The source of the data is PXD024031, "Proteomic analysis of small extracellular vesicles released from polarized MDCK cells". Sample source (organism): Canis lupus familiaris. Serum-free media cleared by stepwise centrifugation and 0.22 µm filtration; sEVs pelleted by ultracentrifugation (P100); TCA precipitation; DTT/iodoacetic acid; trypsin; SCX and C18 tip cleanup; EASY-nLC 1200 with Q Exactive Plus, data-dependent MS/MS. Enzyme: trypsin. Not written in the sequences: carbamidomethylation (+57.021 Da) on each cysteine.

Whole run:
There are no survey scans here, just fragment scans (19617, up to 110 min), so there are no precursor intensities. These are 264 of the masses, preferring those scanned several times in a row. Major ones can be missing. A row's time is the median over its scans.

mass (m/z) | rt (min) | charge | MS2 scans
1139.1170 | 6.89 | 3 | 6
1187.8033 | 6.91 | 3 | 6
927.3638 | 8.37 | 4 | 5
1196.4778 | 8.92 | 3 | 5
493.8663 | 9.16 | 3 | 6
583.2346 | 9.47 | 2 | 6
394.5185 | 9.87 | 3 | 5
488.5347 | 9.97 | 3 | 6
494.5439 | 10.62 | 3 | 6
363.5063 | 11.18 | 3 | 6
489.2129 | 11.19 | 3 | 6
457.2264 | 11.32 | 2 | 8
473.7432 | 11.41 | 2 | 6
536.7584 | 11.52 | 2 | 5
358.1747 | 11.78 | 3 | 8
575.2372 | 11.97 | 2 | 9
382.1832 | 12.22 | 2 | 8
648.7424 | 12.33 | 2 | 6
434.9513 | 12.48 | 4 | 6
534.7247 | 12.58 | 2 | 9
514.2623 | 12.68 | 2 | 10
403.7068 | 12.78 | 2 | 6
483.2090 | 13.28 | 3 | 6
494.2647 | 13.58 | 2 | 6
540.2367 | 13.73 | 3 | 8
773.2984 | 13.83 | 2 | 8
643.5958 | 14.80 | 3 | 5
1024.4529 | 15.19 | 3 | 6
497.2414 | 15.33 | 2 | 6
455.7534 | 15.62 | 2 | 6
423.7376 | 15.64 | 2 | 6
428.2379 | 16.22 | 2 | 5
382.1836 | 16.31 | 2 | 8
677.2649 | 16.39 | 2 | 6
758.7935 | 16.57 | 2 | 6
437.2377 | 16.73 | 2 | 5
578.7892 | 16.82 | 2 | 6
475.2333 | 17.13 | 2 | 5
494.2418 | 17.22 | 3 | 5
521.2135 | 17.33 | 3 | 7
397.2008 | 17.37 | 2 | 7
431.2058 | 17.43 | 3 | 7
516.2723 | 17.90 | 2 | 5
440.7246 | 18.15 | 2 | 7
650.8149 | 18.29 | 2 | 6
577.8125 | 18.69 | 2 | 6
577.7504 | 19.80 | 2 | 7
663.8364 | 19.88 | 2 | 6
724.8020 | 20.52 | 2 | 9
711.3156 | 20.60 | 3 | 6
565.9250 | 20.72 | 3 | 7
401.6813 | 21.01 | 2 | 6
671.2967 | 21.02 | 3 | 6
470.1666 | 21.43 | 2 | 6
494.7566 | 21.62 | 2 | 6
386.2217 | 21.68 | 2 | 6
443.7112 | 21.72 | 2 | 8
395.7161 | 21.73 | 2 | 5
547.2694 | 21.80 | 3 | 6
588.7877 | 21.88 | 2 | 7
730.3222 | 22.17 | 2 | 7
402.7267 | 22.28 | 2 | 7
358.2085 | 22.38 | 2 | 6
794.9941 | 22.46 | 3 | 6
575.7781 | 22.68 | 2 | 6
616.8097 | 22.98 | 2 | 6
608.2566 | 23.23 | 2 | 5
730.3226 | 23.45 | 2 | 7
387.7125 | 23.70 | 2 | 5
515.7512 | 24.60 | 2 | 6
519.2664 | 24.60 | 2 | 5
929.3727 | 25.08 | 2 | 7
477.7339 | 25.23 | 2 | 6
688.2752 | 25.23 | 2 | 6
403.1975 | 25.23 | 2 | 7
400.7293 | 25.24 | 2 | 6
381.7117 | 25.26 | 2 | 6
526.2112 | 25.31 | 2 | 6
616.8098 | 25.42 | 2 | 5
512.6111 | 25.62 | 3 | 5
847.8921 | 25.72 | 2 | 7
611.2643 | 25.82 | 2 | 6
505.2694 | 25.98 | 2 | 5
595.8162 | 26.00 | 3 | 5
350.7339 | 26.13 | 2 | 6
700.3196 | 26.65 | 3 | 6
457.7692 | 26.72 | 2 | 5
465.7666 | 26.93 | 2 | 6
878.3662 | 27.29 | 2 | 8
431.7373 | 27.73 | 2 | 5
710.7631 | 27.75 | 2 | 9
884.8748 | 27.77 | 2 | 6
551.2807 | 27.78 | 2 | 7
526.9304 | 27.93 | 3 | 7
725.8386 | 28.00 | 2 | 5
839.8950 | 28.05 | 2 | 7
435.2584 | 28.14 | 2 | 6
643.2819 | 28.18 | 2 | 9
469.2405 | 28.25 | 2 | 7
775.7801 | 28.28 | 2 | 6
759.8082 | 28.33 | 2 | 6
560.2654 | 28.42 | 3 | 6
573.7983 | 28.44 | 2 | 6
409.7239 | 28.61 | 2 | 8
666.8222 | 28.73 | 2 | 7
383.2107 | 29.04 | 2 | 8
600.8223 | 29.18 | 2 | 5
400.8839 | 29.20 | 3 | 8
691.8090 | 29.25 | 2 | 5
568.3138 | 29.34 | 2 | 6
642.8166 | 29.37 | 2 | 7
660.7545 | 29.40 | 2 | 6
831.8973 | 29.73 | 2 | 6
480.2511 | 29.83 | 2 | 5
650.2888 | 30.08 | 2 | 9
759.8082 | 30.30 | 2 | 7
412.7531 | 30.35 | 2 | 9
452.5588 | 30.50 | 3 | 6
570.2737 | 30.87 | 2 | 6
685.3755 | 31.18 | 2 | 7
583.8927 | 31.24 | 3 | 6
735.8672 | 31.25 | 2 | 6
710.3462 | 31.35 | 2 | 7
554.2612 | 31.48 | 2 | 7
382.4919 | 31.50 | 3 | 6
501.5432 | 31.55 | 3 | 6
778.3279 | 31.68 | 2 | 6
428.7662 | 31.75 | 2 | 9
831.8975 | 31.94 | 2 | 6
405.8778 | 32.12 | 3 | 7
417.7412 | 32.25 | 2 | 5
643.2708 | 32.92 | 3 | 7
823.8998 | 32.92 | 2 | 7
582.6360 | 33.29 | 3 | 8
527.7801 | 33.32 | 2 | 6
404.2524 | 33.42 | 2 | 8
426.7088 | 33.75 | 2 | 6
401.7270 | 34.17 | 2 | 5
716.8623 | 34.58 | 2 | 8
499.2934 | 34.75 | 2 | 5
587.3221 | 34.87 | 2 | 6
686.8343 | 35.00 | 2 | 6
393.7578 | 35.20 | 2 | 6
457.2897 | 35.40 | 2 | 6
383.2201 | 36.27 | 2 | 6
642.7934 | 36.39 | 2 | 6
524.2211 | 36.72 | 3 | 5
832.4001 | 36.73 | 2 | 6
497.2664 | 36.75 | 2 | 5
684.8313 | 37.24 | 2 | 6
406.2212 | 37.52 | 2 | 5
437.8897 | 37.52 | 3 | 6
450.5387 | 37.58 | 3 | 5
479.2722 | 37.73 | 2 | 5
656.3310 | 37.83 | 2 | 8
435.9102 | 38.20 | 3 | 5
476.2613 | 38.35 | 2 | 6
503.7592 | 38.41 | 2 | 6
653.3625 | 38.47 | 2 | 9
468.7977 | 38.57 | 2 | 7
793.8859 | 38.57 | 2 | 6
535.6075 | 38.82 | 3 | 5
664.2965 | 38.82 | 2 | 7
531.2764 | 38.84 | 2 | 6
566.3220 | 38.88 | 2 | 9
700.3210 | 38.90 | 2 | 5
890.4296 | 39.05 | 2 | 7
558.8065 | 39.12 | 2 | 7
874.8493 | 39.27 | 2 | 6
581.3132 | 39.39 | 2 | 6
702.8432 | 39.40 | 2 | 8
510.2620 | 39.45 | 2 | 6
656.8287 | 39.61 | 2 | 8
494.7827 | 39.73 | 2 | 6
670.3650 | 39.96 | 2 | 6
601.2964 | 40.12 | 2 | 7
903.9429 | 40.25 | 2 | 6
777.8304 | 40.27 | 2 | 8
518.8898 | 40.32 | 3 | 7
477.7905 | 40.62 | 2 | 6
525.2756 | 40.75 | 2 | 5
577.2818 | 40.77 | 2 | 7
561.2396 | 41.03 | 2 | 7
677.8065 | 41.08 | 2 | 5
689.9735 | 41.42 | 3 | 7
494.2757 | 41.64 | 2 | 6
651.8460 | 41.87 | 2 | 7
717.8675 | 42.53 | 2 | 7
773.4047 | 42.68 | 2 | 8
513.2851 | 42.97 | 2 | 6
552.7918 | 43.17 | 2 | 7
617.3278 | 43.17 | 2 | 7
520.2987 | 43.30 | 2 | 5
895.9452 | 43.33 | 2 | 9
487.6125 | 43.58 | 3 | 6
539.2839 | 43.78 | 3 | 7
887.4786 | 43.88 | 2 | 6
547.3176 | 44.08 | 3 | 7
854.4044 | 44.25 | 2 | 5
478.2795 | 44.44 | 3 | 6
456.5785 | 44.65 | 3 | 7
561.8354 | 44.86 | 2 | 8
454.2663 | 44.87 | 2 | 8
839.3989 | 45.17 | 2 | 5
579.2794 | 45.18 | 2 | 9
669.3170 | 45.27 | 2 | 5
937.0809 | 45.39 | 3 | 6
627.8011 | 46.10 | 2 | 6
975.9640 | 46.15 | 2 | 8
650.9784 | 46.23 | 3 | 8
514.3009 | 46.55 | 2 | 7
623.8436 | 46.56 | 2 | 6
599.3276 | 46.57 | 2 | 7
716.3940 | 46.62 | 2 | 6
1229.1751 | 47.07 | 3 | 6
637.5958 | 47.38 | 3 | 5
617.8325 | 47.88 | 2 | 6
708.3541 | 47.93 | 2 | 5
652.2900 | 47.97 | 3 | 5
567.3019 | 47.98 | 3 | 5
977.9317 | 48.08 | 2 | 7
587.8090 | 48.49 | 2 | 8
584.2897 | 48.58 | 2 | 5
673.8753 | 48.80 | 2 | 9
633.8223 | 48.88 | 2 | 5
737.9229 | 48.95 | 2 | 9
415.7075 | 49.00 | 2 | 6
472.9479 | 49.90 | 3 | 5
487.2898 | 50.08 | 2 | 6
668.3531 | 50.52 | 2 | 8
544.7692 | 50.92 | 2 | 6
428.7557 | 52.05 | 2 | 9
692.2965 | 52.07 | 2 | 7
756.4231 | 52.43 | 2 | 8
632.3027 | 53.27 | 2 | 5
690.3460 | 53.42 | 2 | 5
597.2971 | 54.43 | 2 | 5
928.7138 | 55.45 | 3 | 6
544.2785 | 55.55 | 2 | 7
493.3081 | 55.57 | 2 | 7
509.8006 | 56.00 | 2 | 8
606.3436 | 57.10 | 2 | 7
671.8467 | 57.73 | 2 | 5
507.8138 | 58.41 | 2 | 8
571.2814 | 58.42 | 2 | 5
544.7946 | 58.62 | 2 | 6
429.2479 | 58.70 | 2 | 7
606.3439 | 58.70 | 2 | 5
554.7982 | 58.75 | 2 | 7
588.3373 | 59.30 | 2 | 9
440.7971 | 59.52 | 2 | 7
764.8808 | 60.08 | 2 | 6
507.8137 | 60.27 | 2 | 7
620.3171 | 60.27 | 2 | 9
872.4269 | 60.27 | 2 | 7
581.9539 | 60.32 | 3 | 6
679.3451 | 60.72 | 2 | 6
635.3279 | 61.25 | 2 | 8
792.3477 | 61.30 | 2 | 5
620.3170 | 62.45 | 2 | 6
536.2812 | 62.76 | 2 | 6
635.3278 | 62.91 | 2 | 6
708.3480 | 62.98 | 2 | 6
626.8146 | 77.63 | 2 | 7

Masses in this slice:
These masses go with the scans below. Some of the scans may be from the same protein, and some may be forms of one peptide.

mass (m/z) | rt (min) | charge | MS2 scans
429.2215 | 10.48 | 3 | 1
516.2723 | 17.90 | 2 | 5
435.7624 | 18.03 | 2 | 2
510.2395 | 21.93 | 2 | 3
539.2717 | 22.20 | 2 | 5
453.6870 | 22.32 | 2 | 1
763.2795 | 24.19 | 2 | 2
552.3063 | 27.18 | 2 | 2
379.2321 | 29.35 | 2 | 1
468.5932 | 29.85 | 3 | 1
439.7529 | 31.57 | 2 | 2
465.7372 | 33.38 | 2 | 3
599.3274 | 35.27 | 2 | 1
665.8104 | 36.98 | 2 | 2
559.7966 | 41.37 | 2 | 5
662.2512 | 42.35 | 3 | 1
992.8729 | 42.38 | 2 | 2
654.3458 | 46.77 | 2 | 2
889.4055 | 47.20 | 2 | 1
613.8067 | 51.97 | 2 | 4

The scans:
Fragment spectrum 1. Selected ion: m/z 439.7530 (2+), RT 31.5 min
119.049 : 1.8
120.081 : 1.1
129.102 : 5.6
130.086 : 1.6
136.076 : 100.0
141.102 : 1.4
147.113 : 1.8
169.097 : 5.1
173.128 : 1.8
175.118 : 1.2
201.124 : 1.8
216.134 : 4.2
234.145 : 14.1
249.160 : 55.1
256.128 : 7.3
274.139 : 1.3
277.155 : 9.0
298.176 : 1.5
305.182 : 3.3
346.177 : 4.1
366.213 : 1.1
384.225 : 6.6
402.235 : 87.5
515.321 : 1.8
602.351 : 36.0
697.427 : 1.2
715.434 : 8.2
Assigned peaks: 147.113 [y1 +K] | 234.145 [y2 +S] | 305.182 [y3 +A] | 402.235 [y4 +P] | 515.321 [y5 +I] | 602.351 [y6 +S] | 715.434 [y7 +L] | 277.155 [b2 +YL] | 129.102 [y1-H2O] | 130.086 [y1-NH3] | 216.134 [y2-H2O] | 384.225 [y4-H2O] | 697.427 [y7-H2O] | 346.177 [b3-H2O] | 249.160 [a2] | 141.102 [int PA-CO] | 169.097 [int PA] | 173.128 [int LS-CO] | 201.124 [int LS] | 256.128 [int PAS] | 298.176 [int SIP] | 136.076 [imm Y]
Sequences that fit:
1) YLSIPASK (very high)

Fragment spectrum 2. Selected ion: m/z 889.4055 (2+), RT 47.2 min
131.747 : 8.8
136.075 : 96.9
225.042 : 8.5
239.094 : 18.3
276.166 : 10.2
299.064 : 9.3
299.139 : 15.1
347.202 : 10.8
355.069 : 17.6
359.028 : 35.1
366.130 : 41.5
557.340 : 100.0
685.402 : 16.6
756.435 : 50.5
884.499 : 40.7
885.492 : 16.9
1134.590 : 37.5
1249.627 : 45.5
Assigned peaks: 276.166 [y2 +TR] | 347.202 [y3 +A] | 557.340 [y5 +PL] | 685.402 [y6 +Q] | 756.435 [y7 +A] | 884.499 [y8 +Q] | 1134.590 [y10 +SY] | 1249.627 [y11 +D] | 366.130 [b3 +SDY] | 136.075 [imm Y]
Sequences that fit:
1) SDYYDSYQAQPLATR (very high)

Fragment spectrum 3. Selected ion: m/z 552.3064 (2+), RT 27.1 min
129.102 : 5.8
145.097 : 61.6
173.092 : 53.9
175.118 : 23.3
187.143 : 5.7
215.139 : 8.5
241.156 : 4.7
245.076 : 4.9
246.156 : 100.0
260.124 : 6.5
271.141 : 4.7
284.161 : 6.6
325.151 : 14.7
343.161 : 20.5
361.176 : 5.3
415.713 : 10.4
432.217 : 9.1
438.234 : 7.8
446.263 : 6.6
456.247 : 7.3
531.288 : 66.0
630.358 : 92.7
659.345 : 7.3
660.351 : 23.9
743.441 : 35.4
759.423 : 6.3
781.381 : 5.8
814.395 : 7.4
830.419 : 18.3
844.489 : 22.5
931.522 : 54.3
Assigned peaks: 175.118 [y1 +R] | 246.156 [y2 +A] | 432.217 [y4 +AD] | 531.288 [y5 +V] | 630.358 [y6 +V] | 844.489 [y8 +TL] | 931.522 [y9 +S] | 173.092 [b2 +TA] | 260.124 [b3 +S] | 361.176 [b4 +T] | 343.161 [b4-H2O] | 456.247 [b5-H2O] | 145.097 [a2] | 187.143 [int TL-CO] | 215.139 [int TL]
Sequences that fit:
1) TASTLVVADAR (very high)

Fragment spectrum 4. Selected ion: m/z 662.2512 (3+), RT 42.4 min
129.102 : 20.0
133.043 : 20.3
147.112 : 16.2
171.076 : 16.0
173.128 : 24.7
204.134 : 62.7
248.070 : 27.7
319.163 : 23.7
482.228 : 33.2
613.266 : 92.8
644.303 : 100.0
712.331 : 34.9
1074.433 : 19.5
Assigned peaks: 147.112 [y1 +K] | 204.134 [y2 +G] | 319.163 [y3 +D] | 482.228 [y4 +Y] | 613.266 [y5 +M] | 712.331 [y6 +V] | 1074.433 [y9 +DSC] | 248.070 [b2 +SC] | 129.102 [y1-H2O] | 133.043 [imm C(cam)]
Sequences that fit:
1) SCECSSLSDSCVMYDGK (very high)

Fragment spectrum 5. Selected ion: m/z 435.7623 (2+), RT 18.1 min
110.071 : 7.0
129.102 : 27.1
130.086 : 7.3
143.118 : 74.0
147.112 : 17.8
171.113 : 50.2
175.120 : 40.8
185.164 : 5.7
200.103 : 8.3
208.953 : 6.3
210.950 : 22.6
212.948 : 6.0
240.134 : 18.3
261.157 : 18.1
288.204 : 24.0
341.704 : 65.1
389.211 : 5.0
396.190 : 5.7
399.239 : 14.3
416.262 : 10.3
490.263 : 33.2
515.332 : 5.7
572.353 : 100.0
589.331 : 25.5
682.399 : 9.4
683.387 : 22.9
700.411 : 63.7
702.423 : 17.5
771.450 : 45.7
Assigned peaks: 175.120 [y1 +R] | 288.204 [y2 +L] | 416.262 [y3 +Q] | 515.332 [y4 +V] | 572.353 [y5 +G] | 700.411 [y6 +Q] | 771.450 [y7 +A] | 171.113 [b2 +VA] | 399.239 [y3-NH3] | 683.387 [y6-NH3] | 143.118 [a2] | 200.103 [int AQ]
Sequences that fit:
1) VAQGVQLR (very high)

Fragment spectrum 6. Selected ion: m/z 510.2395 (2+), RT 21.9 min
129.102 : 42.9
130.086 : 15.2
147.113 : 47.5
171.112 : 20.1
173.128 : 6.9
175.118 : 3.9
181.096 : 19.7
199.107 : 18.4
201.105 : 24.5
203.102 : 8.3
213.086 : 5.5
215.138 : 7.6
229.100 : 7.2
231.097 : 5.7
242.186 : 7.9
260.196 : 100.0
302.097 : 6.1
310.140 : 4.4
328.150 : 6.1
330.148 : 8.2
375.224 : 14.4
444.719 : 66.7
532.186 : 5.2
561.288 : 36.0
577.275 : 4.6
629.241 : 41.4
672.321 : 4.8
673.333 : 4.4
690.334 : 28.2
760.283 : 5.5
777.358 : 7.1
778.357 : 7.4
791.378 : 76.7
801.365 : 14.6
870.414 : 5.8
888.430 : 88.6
Assigned peaks: 147.113 [y1 +K] | 260.196 [y2 +L] | 375.224 [y3 +D] | 561.288 [y5 +GE] | 690.334 [y6 +E] | 791.378 [y7 +T] | 888.430 [y8 +P] | 444.719 [y8^2+] | 229.100 [b2 +MP] | 330.148 [b3 +T] | 760.283 [b7] | 129.102 [y1-H2O] | 130.086 [y1-NH3] | 242.186 [y2-H2O] | 672.321 [y6-H2O] | 870.414 [y8-H2O] | 201.105 [a2] | 171.112 [int PT-CO] | 181.096 [int PT-H2O] | 199.107 [int PT] | 203.102 [int TE-CO] | 213.086 [int TE-H2O] | 231.097 [int TE] | 302.097 [int GED] | 310.140 [int PTE-H2O] | 328.150 [int PTE] | 629.241 [int PTEGED]
Sequences that fit:
1) MPTEGEDLK (very high)

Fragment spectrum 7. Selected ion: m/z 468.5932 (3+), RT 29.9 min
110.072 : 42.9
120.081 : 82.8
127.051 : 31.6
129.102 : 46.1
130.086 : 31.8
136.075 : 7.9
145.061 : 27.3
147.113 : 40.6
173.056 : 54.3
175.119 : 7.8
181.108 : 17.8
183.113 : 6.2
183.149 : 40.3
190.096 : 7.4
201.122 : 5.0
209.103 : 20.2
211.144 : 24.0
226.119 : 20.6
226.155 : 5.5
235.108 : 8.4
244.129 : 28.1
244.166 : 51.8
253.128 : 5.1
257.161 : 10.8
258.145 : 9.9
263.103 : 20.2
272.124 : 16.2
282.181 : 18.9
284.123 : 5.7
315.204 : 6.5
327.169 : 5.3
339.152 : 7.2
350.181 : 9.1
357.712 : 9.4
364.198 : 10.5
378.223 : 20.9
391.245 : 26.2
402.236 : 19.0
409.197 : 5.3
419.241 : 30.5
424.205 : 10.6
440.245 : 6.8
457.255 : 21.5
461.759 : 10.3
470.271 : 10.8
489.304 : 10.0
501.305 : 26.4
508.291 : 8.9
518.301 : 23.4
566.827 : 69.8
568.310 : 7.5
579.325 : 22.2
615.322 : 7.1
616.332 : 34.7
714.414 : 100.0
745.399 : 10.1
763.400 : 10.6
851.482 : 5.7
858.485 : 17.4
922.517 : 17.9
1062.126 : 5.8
Assigned peaks: 147.113 [y1 +K] | 489.304 [y4 +TLQ] | 714.414 [y6 +PQ] | 357.712 [y6^2+] | 851.482 [y7 +H] | 922.517 [y8 +A] | 461.759 [y8^2+] | 518.301 [y9^2+ +L] | 566.827 [y10^2+ +P] | 378.223 [y10^3+] | 173.056 [b2 +DG] | 272.124 [b3 +V] | 129.102 [y1-H2O] | 130.086 [y1-NH3] | 257.161 [y2-H2O] | 258.145 [y2-NH3] | 145.061 [a2] | 244.129 [a3] | 282.181 [int PLA] | 327.169 [int PQT] | 419.241 [int PLAH] | 568.310 [int PQTLQ] | 110.072 [imm H]
Sequences that fit:
1) DGVPLAHPQTLQK (very high)

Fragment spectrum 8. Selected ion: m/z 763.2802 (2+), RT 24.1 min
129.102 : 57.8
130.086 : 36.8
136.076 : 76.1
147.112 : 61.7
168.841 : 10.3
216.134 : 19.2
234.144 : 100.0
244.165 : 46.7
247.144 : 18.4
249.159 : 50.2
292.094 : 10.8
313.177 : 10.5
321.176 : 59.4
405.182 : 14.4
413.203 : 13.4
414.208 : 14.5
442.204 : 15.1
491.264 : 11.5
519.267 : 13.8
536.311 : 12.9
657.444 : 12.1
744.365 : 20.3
Assigned peaks: nothing assigned
Sequences that fit: no peptide assigned

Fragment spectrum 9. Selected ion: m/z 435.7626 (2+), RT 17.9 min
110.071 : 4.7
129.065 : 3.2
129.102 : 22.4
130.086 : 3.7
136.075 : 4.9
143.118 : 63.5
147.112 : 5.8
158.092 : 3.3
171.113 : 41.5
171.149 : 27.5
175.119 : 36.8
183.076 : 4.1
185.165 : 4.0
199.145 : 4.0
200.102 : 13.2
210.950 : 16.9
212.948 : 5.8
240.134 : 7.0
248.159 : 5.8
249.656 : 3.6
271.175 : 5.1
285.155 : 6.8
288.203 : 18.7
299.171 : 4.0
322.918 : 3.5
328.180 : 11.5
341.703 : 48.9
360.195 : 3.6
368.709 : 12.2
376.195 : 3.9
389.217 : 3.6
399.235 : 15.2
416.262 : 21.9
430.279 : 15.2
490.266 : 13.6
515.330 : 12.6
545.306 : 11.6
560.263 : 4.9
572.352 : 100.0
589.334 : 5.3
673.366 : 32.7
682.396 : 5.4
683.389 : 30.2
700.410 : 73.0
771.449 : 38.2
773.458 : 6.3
Same precursor as scan 5 and at about the same time. Shared peaks include that scan's b2, y1, y2, y3, y4, y5, y6 and y7.
Assigned peaks: 175.119 [y1 +R] | 288.203 [y2 +L] | 416.262 [y3 +Q] | 515.330 [y4 +V] | 572.352 [y5 +G] | 700.410 [y6 +Q] | 771.449 [y7 +A] | 171.113 [b2 +VA] | 299.171 [b3 +Q] | 158.092 [y1-NH3] | 399.235 [y3-NH3] | 249.656 [y4-NH3^2+] | 683.389 [y6-NH3] | 143.118 [a2] | 271.175 [a3] | 200.102 [int AQ] | 285.155 [int QGV]
Sequences that fit:
1) VAQGVQLR (very high)

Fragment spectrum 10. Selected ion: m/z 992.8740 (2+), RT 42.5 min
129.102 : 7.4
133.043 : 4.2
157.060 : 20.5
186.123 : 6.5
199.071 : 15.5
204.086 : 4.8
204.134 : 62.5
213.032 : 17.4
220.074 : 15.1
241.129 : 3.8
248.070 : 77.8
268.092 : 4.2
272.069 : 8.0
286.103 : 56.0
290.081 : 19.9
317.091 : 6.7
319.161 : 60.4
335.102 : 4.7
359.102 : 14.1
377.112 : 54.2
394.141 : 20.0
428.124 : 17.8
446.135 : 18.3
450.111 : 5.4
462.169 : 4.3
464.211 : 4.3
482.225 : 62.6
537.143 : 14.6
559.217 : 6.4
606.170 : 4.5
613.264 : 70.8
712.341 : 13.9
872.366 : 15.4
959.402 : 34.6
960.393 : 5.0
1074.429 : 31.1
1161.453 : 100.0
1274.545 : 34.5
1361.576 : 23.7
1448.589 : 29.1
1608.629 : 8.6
Same neutral mass as scan 4, at another charge and at about the same time. The peaks in common include scan 4's b2, y2, y3, y4, y5, y6 and y9.
Assigned peaks: 204.134 [y2 +GK] | 319.161 [y3 +D] | 482.225 [y4 +Y] | 613.264 [y5 +M] | 712.341 [y6 +V] | 872.366 [y7 +C] | 959.402 [y8 +S] | 1074.429 [y9 +D] | 1161.453 [y10 +S] | 1274.545 [y11 +L] | 1361.576 [y12 +S] | 1448.589 [y13 +S] | 1608.629 [y14 +C] | 248.070 [b2 +SC] | 377.112 [b3 +E] | 537.143 [b4 +C] | 129.102 [y1-H2O] | 186.123 [y2-H2O] | 464.211 [y4-H2O] | 359.102 [b3-H2O] | 606.170 [b5-H2O] | 220.074 [a2] | 272.069 [int CE-H2O] | 290.081 [int CE] | 317.091 [int CSS-H2O] | 335.102 [int CSS] | 450.111 [int CEC] | 133.043 [imm C(cam)]
Sequences that fit:
1) SCECSSLSDSCVMYDGK (very high)

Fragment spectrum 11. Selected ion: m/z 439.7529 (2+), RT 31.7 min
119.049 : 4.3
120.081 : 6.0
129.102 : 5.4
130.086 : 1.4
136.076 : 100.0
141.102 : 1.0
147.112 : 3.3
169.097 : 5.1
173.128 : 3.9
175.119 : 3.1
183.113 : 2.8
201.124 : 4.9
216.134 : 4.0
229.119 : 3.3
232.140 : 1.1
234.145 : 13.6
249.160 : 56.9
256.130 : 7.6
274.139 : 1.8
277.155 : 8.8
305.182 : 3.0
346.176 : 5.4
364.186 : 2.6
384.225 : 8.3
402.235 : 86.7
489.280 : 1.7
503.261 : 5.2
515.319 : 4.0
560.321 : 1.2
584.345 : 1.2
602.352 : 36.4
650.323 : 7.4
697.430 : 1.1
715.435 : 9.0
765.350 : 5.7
Same precursor as scan 1 and at about the same time. Shared peaks include scan 1's b2, y1, y2, y3, y4, y5, y6 and y7.
Assigned peaks: 147.112 [y1 +K] | 234.145 [y2 +S] | 305.182 [y3 +A] | 402.235 [y4 +P] | 515.319 [y5 +I] | 602.352 [y6 +S] | 715.435 [y7 +L] | 277.155 [b2 +YL] | 364.186 [b3 +S] | 129.102 [y1-H2O] | 130.086 [y1-NH3] | 216.134 [y2-H2O] | 384.225 [y4-H2O] | 584.345 [y6-H2O] | 697.430 [y7-H2O] | 346.176 [b3-H2O] | 249.160 [a2] | 141.102 [int PA-CO] | 169.097 [int PA] | 173.128 [int LS-CO] | 183.113 [int LS-H2O] | 201.124 [int LS] | 256.130 [int PAS] | 136.076 [imm Y]
Sequences that fit:
1) YLSIPASK (very high)

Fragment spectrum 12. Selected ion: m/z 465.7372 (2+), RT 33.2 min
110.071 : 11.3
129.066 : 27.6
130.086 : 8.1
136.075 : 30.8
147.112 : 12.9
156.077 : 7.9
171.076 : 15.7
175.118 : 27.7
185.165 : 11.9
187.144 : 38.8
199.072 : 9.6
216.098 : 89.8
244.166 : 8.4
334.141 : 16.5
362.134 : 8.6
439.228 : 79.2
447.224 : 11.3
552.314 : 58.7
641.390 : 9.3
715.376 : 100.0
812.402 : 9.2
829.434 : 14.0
Assigned peaks: 175.118 [y1 +R] | 439.228 [y3 +TY] | 552.314 [y4 +L] | 715.376 [y5 +Y] | 216.098 [b2 +TN] | 812.402 [y6-NH3] | 199.072 [b2-NH3] | 362.134 [b3-NH3] | 136.075 [imm Y]
Sequences that fit:
1) TNYLTYR (very high)

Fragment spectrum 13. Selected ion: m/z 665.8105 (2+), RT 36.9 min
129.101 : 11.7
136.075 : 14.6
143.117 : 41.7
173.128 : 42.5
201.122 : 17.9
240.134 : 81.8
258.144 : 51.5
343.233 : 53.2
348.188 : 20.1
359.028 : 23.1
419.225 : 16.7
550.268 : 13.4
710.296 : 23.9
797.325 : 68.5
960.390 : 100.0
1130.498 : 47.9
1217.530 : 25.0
Assigned peaks: 348.188 [y3 +SNK] | 419.225 [y4 +A] | 550.268 [y5 +M] | 710.296 [y6 +C] | 797.325 [y7 +S] | 960.390 [y8 +Y] | 1130.498 [y10 +GI] | 1217.530 [y11 +S] | 201.122 [b2 +IS] | 258.144 [b3 +G] | 129.101 [y1-H2O] | 240.134 [b3-H2O] | 173.128 [a2] | 136.075 [imm Y]
Sequences that fit:
1) ISGIYSCMASNK (very high)

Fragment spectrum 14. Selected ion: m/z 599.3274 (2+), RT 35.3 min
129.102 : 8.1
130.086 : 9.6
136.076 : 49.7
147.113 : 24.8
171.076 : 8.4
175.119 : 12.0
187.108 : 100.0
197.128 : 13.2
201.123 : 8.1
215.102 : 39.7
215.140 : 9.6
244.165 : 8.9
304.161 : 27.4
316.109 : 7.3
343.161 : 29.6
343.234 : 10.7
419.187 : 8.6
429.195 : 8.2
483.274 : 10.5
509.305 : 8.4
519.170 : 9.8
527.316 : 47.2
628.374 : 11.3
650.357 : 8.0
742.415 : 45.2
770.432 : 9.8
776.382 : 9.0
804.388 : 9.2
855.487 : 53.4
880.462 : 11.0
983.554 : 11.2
Assigned peaks: 147.113 [y1 +K] | 343.234 [y3 +PV] | 527.316 [y5 +PS] | 628.374 [y6 +T] | 742.415 [y7 +N] | 855.487 [y8 +I] | 983.554 [y9 +Q] | 215.102 [b2 +DV] | 343.161 [b3 +Q] | 129.102 [y1-H2O] | 130.086 [y1-NH3] | 509.305 [y5-H2O] | 483.274 [y9-H2O^2+] | 187.108 [a2] | 197.128 [int PV]
Sequences that fit:
1) DVQINTPSPVK (very high)

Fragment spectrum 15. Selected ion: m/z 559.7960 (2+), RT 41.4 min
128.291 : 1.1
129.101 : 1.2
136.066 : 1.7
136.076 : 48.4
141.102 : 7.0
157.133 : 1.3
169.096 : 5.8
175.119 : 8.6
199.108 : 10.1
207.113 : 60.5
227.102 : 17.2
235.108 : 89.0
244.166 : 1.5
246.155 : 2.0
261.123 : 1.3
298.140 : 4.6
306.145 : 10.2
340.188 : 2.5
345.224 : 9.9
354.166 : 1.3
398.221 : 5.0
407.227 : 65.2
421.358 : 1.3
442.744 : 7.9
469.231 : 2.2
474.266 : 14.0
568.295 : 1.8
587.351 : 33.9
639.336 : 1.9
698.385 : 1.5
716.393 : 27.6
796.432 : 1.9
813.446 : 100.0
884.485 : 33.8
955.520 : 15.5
Assigned peaks: 175.119 [y1 +R] | 246.155 [y2 +A] | 345.224 [y3 +V] | 474.266 [y4 +E] | 587.351 [y5 +L] | 716.393 [y6 +E] | 813.446 [y7 +P] | 407.227 [y7^2+] | 884.485 [y8 +A] | 442.744 [y8^2+] | 955.520 [y9 +A] | 235.108 [b2 +YA] | 306.145 [b3 +A] | 698.385 [y6-H2O] | 398.221 [y7-H2O^2+] | 207.113 [a2] | 141.102 [int AP-CO] | 169.096 [int AP] | 199.108 [int PE-CO] | 227.102 [int PE] | 298.140 [int APE] | 340.188 [int PEL] | 469.231 [int PELE] | 568.295 [int PELEV] | 639.336 [int PELEVA] | 136.076 [imm Y]
Sequences that fit:
1) YAAPELEVAR (very high)

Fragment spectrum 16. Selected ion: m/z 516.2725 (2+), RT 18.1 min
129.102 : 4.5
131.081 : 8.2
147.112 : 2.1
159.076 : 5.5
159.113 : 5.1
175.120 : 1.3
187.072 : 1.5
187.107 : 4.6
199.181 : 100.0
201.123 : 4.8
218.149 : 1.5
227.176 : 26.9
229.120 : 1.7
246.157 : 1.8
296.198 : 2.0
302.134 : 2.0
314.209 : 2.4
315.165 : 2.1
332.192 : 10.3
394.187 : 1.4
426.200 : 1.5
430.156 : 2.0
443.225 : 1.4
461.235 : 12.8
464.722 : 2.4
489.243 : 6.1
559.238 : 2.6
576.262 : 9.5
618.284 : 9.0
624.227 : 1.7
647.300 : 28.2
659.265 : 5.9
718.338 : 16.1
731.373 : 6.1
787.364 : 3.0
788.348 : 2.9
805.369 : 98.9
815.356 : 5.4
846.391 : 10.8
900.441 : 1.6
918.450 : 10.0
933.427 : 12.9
Assigned peaks: 147.112 [y1 +K] | 218.149 [y2 +A] | 332.192 [y3 +N] | 461.235 [y4 +E] | 576.262 [y5 +D] | 647.300 [y6 +A] | 718.338 [y7 +A] | 805.369 [y8 +S] | 918.450 [y9 +L] | 227.176 [b2 +LL] | 314.209 [b3 +S] | 129.102 [y1-H2O] | 201.123 [y2-NH3] | 315.165 [y3-NH3] | 443.225 [y4-H2O] | 559.238 [y5-NH3] | 787.364 [y8-H2O] | 788.348 [y8-NH3] | 394.187 [y8-H2O^2+] | 900.441 [y9-H2O] | 296.198 [b3-H2O] | 199.181 [a2] | 131.081 [int SA-CO] | 159.076 [int SA] | 187.072 [int AD] | 430.156 [int ADEN]
Sequences that fit:
1) LLSAADENAK (very high)
Probable co-eluting peptide: VSDLENEAR (2+, m/z 516.75): 175.120 [y1] | 187.107 [b2] | 246.157 [y2] | 302.134 [b3] | 489.243 [y4] | 618.284 [y5] | 846.391 [y7] | 933.427 [y8]

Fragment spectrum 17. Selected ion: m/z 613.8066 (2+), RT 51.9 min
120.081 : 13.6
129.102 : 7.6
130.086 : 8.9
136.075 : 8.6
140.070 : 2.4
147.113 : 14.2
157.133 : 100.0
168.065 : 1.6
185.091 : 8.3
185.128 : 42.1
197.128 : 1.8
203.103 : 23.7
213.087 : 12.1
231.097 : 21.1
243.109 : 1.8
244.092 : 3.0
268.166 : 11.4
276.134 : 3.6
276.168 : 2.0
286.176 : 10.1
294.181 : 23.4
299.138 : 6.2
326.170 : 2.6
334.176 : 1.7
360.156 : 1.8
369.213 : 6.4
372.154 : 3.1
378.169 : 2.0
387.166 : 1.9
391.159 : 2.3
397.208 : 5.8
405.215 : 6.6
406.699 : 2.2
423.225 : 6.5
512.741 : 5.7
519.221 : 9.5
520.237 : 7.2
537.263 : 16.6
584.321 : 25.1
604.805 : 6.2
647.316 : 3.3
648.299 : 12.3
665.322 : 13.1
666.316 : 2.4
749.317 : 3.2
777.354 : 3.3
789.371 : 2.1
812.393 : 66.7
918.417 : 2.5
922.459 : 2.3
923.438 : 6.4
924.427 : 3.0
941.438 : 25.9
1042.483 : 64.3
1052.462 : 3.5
Assigned peaks: 147.113 [y1 +K] | 294.181 [y2 +F] | 423.225 [y3 +E] | 537.263 [y4 +N] | 665.322 [y5 +Q] | 812.393 [y6 +F] | 406.699 [y6^2+] | 941.438 [y7 +E] | 1042.483 [y8 +T] | 185.128 [b2 +AL] | 286.176 [b3 +T] | 129.102 [y1-H2O] | 130.086 [y1-NH3] | 276.168 [y2-H2O] | 405.215 [y3-H2O] | 520.237 [y4-NH3] | 647.316 [y5-H2O] | 648.299 [y5-NH3] | 512.741 [y8-H2O^2+] | 268.166 [b3-H2O] | 397.208 [b4-H2O] | 157.133 [a2] | 604.805 [parent-H2O^2+] | 203.103 [int TE-CO] | 213.087 [int TE-H2O] | 231.097 [int TE] | 243.109 [int QN] | 244.092 [int NE] | 276.134 [int FQ] | 372.154 [int QNE] | 391.159 [int NEF] | 519.221 [int EFQN] | 120.081 [imm F]
Sequences that fit:
1) ALTEFQNEFK (very high)

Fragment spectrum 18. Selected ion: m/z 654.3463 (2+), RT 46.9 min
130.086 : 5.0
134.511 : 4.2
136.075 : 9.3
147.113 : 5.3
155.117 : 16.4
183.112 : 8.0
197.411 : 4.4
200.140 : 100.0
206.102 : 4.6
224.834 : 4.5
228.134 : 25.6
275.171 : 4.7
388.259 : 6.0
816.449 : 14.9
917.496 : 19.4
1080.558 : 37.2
Assigned peaks: 147.113 [y1 +K] | 275.171 [y2 +Q] | 388.259 [y3 +L] | 816.449 [y7] | 917.496 [y8 +T] | 1080.558 [y9 +Y] | 228.134 [b2 +NI] | 130.086 [y1-NH3] | 200.140 [a2] | 136.075 [imm Y]
Sequences that fit:
1) NIYTGEEILQK (very high)

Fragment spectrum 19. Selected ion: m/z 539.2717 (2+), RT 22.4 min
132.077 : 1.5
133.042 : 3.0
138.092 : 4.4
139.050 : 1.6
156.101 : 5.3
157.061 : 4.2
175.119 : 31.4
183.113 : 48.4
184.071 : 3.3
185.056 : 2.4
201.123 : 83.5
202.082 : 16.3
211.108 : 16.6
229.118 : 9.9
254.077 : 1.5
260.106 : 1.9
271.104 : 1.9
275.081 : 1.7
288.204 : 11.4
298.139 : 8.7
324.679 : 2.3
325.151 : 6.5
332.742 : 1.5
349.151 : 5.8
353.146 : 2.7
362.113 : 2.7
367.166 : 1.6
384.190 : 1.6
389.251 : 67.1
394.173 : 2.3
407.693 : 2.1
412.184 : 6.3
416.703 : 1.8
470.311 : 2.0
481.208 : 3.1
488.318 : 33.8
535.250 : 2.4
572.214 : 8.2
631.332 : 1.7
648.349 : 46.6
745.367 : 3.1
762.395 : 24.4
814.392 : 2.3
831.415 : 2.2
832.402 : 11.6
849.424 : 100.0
Assigned peaks: 175.119 [y1 +R] | 288.204 [y2 +I] | 389.251 [y3 +T] | 488.318 [y4 +V] | 648.349 [y5 +C] | 324.679 [y5^2+] | 762.395 [y6 +N] | 849.424 [y7 +S] | 229.118 [b2 +EV] | 470.311 [y4-H2O] | 745.367 [y6-NH3] | 831.415 [y7-H2O] | 832.402 [y7-NH3] | 416.703 [y7-NH3^2+] | 211.108 [b2-H2O] | 298.139 [b3-H2O] | 412.184 [b4-H2O] | 572.214 [b5-H2O] | 201.123 [a2] | 184.071 [int SN-H2O] | 202.082 [int SN] | 260.106 [int CV] | 275.081 [int NC] | 362.113 [int SNC] | 133.042 [imm C(cam)]
Sequences that fit:
1) EVSNCVTIR (very high)

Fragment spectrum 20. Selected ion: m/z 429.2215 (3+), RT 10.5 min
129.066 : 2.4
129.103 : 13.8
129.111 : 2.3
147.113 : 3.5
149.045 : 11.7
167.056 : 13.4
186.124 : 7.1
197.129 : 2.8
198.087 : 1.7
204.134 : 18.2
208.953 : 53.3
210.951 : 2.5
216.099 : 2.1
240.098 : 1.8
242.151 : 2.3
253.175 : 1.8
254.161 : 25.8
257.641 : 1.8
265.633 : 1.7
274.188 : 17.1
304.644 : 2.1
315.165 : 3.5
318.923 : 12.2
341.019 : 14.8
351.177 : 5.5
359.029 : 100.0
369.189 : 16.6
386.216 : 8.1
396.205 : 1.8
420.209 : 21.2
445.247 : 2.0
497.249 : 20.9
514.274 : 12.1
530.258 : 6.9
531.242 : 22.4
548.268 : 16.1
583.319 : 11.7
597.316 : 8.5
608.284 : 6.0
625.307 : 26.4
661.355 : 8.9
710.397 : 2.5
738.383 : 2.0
Assigned peaks: 147.113 [y1 +K] | 204.134 [y2 +G] | 420.209 [y4 +SE] | 548.268 [y5 +Q] | 661.355 [y6 +L] | 254.161 [b2 +RP] | 369.189 [b3 +D] | 497.249 [b4 +Q] | 625.307 [b5 +Q] | 738.383 [b6 +L] | 129.103 [y1-H2O] | 186.124 [y2-H2O] | 315.165 [y3-H2O] | 530.258 [y5-H2O] | 531.242 [y5-NH3] | 265.633 [y5-H2O^2+] | 351.177 [b3-H2O] | 608.284 [b5-NH3] | 304.644 [b5-NH3^2+] | 710.397 [a6] | 198.087 [int QS-H2O] | 216.099 [int QS] | 242.151 [int QL]
Sequences that fit:
1) RPDQQLQSEGK (very high)

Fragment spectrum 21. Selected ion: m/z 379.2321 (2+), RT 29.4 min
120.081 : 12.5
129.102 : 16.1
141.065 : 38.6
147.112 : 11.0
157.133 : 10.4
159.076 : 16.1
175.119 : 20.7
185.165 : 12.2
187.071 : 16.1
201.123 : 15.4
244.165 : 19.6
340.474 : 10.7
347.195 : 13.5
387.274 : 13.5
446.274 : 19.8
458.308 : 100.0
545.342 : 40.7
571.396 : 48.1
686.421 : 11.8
Assigned peaks: 175.119 [y1 +R] | 387.274 [y3 +LV] | 458.308 [y4 +A] | 571.396 [y5 +I] | 686.421 [y6 +D] | 187.071 [b2 +AD] | 159.076 [a2]
Sequences that fit:
1) ADIALVR (very high)

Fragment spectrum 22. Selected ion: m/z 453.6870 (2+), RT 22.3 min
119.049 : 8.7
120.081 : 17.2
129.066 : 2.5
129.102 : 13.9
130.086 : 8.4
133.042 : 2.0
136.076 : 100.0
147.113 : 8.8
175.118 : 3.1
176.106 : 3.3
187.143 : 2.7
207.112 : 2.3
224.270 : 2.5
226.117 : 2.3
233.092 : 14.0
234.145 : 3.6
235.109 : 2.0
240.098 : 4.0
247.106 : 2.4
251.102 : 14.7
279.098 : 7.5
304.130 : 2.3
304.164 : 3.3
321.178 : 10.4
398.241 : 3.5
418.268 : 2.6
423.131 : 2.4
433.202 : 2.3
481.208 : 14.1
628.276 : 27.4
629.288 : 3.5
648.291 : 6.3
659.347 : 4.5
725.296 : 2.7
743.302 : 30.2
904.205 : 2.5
Assigned peaks: 147.113 [y1 +K] | 234.145 [y2 +S] | 321.178 [y3 +S] | 481.208 [y4 +C] | 628.276 [y5 +F] | 743.302 [y6 +D] | 279.098 [b2 +YD] | 129.102 [y1-H2O] | 130.086 [y1-NH3] | 725.296 [y6-H2O] | 251.102 [a2] | 423.131 [int DFC] | 120.081 [imm F] | 133.042 [imm C(cam)] | 136.076 [imm Y]
Sequences that fit:
1) YDFCSSK (very high)

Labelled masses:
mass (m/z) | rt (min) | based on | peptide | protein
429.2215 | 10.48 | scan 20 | RPDQQLQSEGK | SERBP1
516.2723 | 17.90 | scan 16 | LLSAADENAK | TSPAN8
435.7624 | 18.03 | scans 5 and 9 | VAQGVQLR | PRSS22
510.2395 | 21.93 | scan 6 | MPTEGEDLK | FLT1
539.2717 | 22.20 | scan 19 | EVSNCVTIR | Integral membrane protein 2 (A0A8C0PF88)
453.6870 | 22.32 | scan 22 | YDFCSSK | FLT1
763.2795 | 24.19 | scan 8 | unassigned | -
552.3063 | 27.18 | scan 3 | TASTLVVADAR | FLT1
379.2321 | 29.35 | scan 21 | ADIALVR | PRSS22
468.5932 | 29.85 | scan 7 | DGVPLAHPQTLQK | PRSS22
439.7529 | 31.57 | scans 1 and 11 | YLSIPASK | FLT1
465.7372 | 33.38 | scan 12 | TNYLTYR | FLT1
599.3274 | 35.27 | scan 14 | DVQINTPSPVK | FLT1
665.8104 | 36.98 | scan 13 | ISGIYSCMASNK | FLT1
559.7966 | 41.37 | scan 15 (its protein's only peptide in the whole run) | YAAPELEVAR | SERINC5 (rests on one peptide)
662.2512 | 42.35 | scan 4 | SCECSSLSDSCVMYDGK | TSPAN8
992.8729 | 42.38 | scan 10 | SCECSSLSDSCVMYDGK | TSPAN8
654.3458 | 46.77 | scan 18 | NIYTGEEILQK | FLT1
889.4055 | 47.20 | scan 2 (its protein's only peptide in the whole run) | SDYYDSYQAQPLATR | CLDN2 (rests on one peptide)
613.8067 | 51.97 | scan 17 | ALTEFQNEFK | TSPAN8

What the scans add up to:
- Scans 1, 3, 6, 11, 12, 13, 14, 18 and 22: 8 peptides of Vascular endothelial growth factor receptor 1 (FLT1, A0A8C0NYS8). These scans cover residues 109-116, 218-224, 231-241, 480-486, 518-540, 566-574 and 640-650 of its 1337 residues.
- Scans 4, 10, 16 and 17: 3 peptides of Tetraspanin (TSPAN8, A0A8C0S7T2). These scans cover residues 127-136, 141-150 and 171-187 of its 237 residues.
- Scans 5, 7, 9 and 21: 3 peptides of tryptase (PRSS22, A0A8C0M273). These scans cover residues 140-146, 185-197 and 288-295 of its 309 residues.